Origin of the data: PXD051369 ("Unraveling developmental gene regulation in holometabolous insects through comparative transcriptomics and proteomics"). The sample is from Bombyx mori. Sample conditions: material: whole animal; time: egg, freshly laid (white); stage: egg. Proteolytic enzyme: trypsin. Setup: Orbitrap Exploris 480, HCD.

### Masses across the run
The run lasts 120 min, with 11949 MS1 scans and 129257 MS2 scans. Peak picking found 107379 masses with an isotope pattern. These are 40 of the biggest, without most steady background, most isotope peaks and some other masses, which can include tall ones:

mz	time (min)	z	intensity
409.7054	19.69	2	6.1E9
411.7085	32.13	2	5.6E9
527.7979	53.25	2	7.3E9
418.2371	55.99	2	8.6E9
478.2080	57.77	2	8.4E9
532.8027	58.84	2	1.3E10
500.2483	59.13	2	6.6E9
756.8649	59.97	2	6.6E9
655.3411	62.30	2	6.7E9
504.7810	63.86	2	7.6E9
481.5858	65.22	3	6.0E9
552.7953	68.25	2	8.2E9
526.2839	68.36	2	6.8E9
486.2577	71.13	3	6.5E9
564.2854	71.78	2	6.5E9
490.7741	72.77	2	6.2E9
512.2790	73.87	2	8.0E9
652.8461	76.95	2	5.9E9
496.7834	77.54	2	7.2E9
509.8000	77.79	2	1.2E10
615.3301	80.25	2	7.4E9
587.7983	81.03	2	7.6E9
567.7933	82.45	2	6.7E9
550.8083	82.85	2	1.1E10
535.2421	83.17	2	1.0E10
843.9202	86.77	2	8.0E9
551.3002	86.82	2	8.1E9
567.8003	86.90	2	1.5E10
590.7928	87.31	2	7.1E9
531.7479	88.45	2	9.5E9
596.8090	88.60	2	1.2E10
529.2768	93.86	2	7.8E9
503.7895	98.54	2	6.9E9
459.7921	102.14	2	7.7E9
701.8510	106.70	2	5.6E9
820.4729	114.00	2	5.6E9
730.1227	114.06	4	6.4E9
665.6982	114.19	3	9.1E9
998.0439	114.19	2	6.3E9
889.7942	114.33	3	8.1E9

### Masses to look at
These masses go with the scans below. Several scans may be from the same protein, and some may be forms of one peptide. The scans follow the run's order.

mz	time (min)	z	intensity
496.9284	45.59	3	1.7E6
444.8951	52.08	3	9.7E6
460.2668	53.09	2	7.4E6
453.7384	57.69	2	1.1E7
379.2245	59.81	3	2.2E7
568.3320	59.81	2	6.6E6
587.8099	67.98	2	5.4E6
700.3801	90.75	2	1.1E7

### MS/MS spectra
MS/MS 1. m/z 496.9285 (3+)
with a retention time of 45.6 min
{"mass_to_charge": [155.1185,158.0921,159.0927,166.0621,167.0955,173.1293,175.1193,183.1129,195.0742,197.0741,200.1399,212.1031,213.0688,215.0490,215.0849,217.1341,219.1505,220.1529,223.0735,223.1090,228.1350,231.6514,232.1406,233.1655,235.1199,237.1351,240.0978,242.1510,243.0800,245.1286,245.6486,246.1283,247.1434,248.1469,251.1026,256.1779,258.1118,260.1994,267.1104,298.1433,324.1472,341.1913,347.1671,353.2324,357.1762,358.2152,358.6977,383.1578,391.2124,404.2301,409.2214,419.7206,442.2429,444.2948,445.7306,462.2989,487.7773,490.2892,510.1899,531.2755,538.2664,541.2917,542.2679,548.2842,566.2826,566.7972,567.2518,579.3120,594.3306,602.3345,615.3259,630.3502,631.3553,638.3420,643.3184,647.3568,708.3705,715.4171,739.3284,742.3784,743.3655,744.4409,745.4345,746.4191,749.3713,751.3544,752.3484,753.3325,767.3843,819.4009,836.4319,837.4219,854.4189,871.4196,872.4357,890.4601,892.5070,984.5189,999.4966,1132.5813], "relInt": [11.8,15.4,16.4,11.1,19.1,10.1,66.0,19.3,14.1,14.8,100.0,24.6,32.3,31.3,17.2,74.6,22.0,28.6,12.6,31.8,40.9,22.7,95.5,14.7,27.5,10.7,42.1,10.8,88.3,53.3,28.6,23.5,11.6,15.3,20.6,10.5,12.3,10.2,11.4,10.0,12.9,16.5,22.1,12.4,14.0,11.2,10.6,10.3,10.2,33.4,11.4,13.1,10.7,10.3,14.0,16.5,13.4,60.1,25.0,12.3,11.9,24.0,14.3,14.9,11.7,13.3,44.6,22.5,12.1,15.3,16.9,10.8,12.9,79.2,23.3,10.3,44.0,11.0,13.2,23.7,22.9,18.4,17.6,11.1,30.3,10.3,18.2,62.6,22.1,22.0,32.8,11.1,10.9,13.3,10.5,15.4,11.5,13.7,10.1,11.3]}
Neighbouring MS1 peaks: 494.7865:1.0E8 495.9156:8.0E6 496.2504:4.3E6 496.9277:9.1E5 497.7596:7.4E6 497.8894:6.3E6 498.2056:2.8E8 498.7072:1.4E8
Matched peaks: y1 +R = 175.12, y3 +YA = 409.22, y4 +E = 538.27, y6 +GL = 708.37, y7 +Q = 836.43, y8 +Y = 999.50, b2 +RV = 256.18, b3 +P = 353.23, b4 +H = 490.29, b4 2+ = 245.65, b6 2+ +YQ = 391.21, b7 2+ +G = 419.72, y1-NH3 = 158.09, y7-NH3 = 819.40, b4-NH3 2+ = 237.14, a4 = 462.30
Top hit: RVPHYQGLEYAR (high)

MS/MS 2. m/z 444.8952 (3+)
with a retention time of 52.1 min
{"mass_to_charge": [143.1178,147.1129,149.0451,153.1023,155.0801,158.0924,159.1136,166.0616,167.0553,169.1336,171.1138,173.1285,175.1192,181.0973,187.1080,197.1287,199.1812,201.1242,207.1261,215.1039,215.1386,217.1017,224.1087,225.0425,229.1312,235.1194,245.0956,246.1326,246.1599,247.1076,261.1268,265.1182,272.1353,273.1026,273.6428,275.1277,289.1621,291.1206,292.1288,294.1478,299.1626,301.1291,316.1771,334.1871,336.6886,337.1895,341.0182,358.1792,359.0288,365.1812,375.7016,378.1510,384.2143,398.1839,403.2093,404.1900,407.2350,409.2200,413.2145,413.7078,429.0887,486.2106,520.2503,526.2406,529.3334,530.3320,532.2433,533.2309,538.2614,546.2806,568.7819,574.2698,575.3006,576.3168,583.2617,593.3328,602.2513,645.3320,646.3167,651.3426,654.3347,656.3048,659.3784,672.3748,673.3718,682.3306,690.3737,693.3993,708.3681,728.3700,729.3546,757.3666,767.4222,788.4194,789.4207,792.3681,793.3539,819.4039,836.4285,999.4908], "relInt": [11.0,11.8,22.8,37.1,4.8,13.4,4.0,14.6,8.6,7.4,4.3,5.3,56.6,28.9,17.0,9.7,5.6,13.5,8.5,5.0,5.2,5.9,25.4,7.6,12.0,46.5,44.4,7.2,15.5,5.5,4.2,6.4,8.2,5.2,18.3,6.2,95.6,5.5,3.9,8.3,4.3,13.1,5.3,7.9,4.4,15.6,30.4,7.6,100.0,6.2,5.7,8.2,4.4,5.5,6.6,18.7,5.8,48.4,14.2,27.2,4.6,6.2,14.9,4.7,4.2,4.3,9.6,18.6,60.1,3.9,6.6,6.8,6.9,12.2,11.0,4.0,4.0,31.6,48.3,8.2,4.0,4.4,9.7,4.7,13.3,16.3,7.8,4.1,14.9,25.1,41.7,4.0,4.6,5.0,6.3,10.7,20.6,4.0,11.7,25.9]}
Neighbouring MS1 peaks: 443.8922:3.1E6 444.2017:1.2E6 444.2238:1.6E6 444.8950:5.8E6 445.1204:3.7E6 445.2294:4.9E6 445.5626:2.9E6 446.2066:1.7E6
Relative to scan 1, this peptide measures about 156.10 Da lighter. Recurring here: that scan's y1, y3, y4, y6, y7 and y8. Moved by the same mass: that scan's b3 to 197.13 (b2 here), b4 to 334.19 (b3 here).
Matched peaks: y1 +R = 175.12, y2 +A = 246.16, y3 +Y = 409.22, y4 +E = 538.26, y5 +L = 651.34, y6 +G = 708.37, y7 +Q = 836.43, y8 +Y = 999.49, y9 2+ +H = 568.78, b2 +VP = 197.13, b3 +H = 334.19, b6 +YQG = 682.33, y1-NH3 = 158.09, y2-NH3 = 229.13, y4-H2O = 520.25, y7-NH3 = 819.40, b3-H2O = 316.18, a2 = 169.13, a6 = 654.33, internal PHY = 398.18, internal HYQG = 486.21, internal PHYQ = 526.24, internal PHYQG = 583.26
Top hit: VPHYQGLEYAR (high)

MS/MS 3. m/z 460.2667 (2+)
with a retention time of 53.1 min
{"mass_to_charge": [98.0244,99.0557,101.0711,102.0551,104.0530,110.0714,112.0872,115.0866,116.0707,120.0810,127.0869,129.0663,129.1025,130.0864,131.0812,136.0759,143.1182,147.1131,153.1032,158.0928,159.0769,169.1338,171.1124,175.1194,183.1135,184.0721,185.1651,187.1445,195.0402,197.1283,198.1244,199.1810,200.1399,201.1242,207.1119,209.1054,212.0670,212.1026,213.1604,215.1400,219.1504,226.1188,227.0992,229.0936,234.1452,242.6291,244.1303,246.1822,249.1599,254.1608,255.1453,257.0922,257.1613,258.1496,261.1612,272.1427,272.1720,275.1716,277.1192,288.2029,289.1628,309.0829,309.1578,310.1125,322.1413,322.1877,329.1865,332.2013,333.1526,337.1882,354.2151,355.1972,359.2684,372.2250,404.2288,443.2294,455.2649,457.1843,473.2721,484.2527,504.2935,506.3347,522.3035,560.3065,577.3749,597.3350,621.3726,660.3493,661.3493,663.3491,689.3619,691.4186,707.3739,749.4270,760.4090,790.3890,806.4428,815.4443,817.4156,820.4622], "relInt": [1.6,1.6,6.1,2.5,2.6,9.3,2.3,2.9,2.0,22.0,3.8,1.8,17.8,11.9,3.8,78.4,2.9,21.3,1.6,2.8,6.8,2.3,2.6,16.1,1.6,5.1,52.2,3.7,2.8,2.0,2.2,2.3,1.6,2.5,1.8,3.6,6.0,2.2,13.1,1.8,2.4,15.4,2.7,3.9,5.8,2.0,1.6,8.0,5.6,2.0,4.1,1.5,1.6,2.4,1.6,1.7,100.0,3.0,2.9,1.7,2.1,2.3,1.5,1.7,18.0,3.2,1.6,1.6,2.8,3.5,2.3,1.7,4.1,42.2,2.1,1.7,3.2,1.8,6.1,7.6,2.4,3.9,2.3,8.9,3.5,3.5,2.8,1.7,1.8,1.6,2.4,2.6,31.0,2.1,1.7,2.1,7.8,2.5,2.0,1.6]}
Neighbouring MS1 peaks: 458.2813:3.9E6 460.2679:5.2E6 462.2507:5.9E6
Matched peaks: y1 +K = 147.11, y2 +Q = 275.17, y3 +P = 372.23, y4 +T = 473.27, y5 +S = 560.31, y6 +F = 707.37, y7 +V = 806.44, b2 +IV = 213.16, y1-H2O = 129.10, y1-NH3 = 130.09, y2-H2O = 257.16, y3-H2O = 354.22, y3-NH3 = 355.20, y4-H2O = 455.26, y5-NH3 2+ = 272.14, y6-H2O = 689.36, a2 = 185.17, imm Q = 101.07, imm F = 120.08
Top hit: IVFSTPQK (high)
Probably co-isolated: NNNAFLVK, 2+, precursor 460.25. Ions: b2 = 229.09, y2 = 246.18, y3 = 359.27, y4 = 506.33, y5 = 577.37, y6 = 691.42

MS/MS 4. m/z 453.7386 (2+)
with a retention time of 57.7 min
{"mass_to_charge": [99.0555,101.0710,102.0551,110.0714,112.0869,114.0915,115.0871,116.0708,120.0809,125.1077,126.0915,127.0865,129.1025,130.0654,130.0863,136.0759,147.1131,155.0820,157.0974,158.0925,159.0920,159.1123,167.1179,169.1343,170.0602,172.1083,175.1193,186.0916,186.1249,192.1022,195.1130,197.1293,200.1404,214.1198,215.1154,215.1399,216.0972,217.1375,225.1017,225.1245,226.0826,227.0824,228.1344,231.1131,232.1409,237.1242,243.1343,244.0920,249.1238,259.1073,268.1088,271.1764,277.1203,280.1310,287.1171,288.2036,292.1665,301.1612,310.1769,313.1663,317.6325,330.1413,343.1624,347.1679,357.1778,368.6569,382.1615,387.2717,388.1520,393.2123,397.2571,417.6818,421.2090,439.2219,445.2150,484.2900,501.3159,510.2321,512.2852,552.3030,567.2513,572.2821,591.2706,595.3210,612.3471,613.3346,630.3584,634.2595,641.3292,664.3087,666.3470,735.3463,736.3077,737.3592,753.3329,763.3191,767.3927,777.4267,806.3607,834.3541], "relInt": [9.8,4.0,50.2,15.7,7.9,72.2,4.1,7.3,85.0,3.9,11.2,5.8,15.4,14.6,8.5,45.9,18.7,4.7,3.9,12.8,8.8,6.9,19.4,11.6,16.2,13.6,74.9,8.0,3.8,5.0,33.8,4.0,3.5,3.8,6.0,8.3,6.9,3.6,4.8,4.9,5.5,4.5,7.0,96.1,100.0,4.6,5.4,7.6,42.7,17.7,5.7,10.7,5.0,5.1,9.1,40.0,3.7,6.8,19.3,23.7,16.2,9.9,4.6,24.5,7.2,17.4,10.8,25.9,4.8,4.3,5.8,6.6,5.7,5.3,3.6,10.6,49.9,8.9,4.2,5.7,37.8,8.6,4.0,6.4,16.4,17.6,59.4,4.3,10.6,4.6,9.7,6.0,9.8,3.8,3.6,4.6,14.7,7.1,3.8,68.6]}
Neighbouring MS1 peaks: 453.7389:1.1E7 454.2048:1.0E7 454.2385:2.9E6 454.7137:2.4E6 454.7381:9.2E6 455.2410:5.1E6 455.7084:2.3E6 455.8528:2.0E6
Matched peaks: y1 +R = 175.12, y2 +I = 288.20, y3 +V = 387.27, y4 +N = 501.32, y5 +E = 630.36, y6 +F = 777.43, b2 +EF = 277.12, y1-NH3 = 158.09, y2-NH3 = 271.18, y4-NH3 = 484.29, y5-H2O = 612.35, y5-NH3 = 613.33, b2-H2O = 259.11, b3-H2O = 388.15, a1 = 102.06, a2 = 249.12, internal ENV = 343.16, imm R-NH3 = 112.09, imm F = 120.08
Top hit: EFENVIR (high)

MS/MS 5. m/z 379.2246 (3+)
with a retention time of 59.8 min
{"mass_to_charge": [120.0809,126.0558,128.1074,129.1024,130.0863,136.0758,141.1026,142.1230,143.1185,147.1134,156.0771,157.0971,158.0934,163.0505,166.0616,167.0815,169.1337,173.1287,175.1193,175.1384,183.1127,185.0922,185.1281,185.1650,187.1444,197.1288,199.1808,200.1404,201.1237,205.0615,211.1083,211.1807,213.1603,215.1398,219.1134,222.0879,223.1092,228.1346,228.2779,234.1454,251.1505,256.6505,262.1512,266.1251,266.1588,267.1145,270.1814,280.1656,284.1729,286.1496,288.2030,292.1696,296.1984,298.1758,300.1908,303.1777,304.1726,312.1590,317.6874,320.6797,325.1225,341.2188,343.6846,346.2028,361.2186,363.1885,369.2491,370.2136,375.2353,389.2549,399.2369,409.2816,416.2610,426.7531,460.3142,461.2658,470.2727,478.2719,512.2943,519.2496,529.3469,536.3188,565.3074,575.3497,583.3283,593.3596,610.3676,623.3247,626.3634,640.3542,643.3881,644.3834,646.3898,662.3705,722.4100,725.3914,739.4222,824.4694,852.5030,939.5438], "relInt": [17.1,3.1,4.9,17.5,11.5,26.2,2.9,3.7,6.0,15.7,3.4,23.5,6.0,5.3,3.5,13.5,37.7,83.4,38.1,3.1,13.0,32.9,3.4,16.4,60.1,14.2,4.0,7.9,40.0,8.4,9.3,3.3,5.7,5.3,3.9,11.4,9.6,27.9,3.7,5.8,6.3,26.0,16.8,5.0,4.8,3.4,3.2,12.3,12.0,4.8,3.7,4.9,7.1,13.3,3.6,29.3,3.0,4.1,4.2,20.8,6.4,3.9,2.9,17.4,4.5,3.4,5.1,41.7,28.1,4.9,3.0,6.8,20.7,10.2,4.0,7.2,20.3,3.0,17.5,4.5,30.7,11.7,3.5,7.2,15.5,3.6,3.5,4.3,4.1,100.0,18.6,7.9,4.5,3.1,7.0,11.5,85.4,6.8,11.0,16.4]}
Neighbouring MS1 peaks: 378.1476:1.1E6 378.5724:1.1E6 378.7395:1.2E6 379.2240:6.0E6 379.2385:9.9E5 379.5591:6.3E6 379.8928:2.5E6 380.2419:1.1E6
Matched peaks: y1 +R = 175.12, y2 +S = 262.15, y3 +L = 375.24, y4 +H = 512.29, y4 2+ = 256.65, y5 +A = 583.33, y5 2+ = 292.17, y6 +G = 640.35, y6 2+ = 320.68, y7 +V = 739.42, y7 2+ = 370.21, y8 +I = 852.50, y8 2+ = 426.75, y9 +S = 939.54, y9 2+ = 470.27, y10 3+ +P = 346.20, b2 +VP = 197.13, y1-NH3 = 158.09, y6-NH3 = 623.32, y9-H2O 2+ = 461.27, a2 = 169.13, internal VGA = 228.13, internal GAH = 266.13, internal IVG = 270.18, internal PSI-H2O = 280.17, internal PSI = 298.18, internal SIV = 300.19, internal IVGA = 341.22
Top hit: VPSIVGAHLSR (high)

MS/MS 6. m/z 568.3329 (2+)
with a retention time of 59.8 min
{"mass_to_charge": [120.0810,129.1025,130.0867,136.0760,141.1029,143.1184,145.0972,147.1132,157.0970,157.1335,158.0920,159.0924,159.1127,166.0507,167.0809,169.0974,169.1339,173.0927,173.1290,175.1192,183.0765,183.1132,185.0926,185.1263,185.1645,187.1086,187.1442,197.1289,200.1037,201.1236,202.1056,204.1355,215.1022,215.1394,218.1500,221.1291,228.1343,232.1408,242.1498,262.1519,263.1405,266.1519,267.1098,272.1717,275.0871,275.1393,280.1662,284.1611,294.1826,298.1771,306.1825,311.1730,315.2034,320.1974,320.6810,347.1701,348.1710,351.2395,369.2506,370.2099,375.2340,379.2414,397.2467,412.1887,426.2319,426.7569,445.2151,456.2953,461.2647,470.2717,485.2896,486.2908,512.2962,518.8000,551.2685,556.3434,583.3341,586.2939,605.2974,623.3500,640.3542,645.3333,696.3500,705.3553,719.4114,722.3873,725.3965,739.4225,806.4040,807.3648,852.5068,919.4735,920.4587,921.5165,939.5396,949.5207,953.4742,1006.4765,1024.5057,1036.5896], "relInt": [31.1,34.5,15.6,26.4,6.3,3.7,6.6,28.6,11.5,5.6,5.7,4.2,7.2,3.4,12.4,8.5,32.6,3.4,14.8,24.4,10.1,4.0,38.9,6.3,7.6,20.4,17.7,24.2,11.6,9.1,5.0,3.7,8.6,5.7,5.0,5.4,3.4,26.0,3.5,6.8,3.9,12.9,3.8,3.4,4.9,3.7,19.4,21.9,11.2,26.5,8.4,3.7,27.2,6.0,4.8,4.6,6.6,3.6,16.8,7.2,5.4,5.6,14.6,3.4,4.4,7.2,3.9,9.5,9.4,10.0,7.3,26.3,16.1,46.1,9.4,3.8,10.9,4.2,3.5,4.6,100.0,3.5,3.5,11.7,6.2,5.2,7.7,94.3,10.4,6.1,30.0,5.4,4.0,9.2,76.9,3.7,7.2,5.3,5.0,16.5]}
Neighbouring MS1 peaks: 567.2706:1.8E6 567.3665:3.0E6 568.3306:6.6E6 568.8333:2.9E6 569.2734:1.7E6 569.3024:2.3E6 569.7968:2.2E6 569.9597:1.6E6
Same neutral mass as scan 5, in a different charge state and at about the same time. Recurring here: that scan's y5, y6, y6 2+, y7, y8, y8 2+, y9 and y9 2+.
Matched peaks: y1 +R = 175.12, y2 +S = 262.15, y3 +L = 375.23, y4 +H = 512.30, y5 +A = 583.33, y6 +G = 640.35, y6 2+ = 320.68, y7 +V = 739.42, y8 +I = 852.51, y8 2+ = 426.76, y9 +S = 939.54, y9 2+ = 470.27, y10 +P = 1036.59, y10 2+ = 518.80, b2 +VP = 197.13, b3 +S = 284.16, b4 +I = 397.25, y1-NH3 = 158.09, y9-H2O 2+ = 461.26, b3-H2O = 266.15, a2 = 169.13, a4 = 369.25, internal VG-CO = 129.10, internal VG = 157.10, internal PS-H2O = 167.08, internal SI-CO = 173.13, internal SI-H2O = 183.11, internal PS = 185.09, internal SI = 201.12, internal VGA = 228.13, internal PSI-H2O = 280.17, internal PSI = 298.18
Top hit: VPSIVGAHLSR (high)

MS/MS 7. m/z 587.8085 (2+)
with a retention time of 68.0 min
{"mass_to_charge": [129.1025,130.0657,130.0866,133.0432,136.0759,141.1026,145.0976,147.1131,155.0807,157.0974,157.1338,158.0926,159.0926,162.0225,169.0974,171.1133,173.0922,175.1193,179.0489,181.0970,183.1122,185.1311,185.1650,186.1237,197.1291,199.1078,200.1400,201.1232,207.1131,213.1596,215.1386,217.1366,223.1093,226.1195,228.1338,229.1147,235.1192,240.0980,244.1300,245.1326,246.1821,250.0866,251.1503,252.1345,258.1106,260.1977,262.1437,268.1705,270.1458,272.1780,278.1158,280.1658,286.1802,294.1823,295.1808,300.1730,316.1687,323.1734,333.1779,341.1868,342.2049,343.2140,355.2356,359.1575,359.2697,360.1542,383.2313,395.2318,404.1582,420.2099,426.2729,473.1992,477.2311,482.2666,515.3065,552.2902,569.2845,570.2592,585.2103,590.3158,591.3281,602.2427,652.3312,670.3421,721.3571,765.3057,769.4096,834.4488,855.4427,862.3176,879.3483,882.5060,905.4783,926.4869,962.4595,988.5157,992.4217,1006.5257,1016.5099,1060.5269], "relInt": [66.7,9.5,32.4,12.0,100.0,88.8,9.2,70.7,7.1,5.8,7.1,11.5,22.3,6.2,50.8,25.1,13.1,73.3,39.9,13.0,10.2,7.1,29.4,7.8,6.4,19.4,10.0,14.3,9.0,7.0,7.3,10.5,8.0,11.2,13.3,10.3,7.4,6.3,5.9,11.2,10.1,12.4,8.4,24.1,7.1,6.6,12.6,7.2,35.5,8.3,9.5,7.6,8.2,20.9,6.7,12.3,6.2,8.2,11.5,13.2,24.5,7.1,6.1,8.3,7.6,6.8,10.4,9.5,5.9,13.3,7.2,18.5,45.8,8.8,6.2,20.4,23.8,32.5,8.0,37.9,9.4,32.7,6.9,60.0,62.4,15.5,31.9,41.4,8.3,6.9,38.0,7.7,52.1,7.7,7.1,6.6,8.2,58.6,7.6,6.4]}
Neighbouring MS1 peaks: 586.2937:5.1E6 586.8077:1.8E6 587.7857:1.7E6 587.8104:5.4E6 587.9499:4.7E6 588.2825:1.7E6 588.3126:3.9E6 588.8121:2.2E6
Matched peaks: y1 +K = 147.11, y2 +D = 262.14, y3 +A = 333.18, y4 +S = 420.21, y5 +G = 477.23, y6 +L = 590.32, y7 +M = 721.36, y8 +L = 834.45, y9 +A = 905.48, y10 +T = 1006.53, y11 2+ +P = 552.29, b2 +AP = 169.10, b3 +T = 270.15, b4 +A = 341.19, y1-H2O = 129.10, y1-NH3 = 130.09, y2-H2O = 244.13, y10-H2O = 988.52, b3-H2O = 252.13, b4-H2O = 323.17, a2 = 141.10, internal ALM = 316.17, internal PTAL = 383.23
Top hit: APTALMLGSADK (high)

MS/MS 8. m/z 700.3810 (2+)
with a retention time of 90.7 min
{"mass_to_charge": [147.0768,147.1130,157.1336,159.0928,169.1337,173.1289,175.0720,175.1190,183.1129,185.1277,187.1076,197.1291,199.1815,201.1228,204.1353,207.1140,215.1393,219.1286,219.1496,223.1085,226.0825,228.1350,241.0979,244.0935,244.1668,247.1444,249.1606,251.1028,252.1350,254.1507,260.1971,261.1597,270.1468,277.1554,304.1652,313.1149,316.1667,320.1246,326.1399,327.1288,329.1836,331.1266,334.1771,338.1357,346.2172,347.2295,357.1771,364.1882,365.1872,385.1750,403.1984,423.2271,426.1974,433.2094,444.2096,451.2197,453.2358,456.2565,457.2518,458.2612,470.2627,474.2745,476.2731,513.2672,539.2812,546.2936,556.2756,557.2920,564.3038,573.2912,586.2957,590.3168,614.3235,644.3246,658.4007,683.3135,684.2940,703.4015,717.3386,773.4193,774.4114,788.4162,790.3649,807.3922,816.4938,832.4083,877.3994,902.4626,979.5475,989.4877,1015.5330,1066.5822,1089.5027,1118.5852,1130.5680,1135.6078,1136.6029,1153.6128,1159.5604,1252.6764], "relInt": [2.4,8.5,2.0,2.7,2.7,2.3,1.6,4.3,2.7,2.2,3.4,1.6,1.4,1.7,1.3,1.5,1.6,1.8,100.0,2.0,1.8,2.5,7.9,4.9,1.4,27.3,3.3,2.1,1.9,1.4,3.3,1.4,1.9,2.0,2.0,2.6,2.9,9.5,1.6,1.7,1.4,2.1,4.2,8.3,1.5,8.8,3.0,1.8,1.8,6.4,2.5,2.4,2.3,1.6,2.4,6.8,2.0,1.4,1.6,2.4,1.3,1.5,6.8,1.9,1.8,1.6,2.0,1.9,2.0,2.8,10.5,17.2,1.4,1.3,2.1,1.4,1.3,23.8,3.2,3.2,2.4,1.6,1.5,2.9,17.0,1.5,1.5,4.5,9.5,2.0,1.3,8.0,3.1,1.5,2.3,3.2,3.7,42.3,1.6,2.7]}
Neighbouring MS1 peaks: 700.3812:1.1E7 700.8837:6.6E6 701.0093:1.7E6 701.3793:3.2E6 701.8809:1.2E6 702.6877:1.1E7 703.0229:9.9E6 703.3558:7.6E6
Matched peaks: y1 +K = 147.11, y2 +L = 260.20, y3 +S = 347.23, y4 +E = 476.27, y5 +N = 590.32, y6 +L = 703.40, y8 +YI = 979.55, y9 +S = 1066.58, y10 +S = 1153.61, y11 +V = 1252.68, b2 +FV = 247.14, b3 +S = 334.18, y4-H2O = 458.26, y5-NH3 = 573.29, y10-H2O = 1135.61, b3-H2O = 316.17, b4-H2O = 403.20, a2 = 219.15, internal SS-CO = 147.08, internal SL-CO = 173.13, internal SS = 175.07, internal SL-H2O = 183.11, internal VS = 187.11, internal SL = 201.12, internal SY-CO = 223.11, internal NE-H2O = 226.08, internal LN = 228.14, internal NE = 244.09, internal YI-CO = 249.16, internal SY = 251.10, internal YI = 277.16, internal NES-H2O = 313.11, internal SSY-H2O = 320.12, internal NES = 331.13, internal SSY = 338.14, internal LNE = 357.18, internal SYI = 364.19, internal LNES = 444.21, internal SSYI = 451.22, internal ILNE = 470.26, y10-H2O 13C = 1136.60
Top hit: FVSSYILNESLK (fairly high)

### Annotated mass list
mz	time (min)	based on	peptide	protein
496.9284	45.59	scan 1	RVPHYQGLEYAR	acylaminoacyl-peptidase (A0A8R2M341)
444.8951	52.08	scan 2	VPHYQGLEYAR	acylaminoacyl-peptidase (A0A8R2M341)
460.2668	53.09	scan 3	IVFSTPQK	acylaminoacyl-peptidase (A0A8R2M341)
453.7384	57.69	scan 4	EFENVIR	acylaminoacyl-peptidase (A0A8R2M341)
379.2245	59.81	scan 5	VPSIVGAHLSR	acylaminoacyl-peptidase (A0A8R2M341)
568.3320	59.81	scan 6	VPSIVGAHLSR	acylaminoacyl-peptidase (A0A8R2M341)
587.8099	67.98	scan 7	APTALMLGSADK	acylaminoacyl-peptidase (A0A8R2M341)
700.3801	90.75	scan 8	FVSSYILNESLK	acylaminoacyl-peptidase (A0A8R2M341)

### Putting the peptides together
- Scans 1, 2, 3, 4, 5, 6, 7 and 8: 7 peptides of acylaminoacyl-peptidase (101747101, A0A8R2M341). These scans cover residues 4-10, 18-28, 50-61, 356-363 and 644-667 of its 710 residues.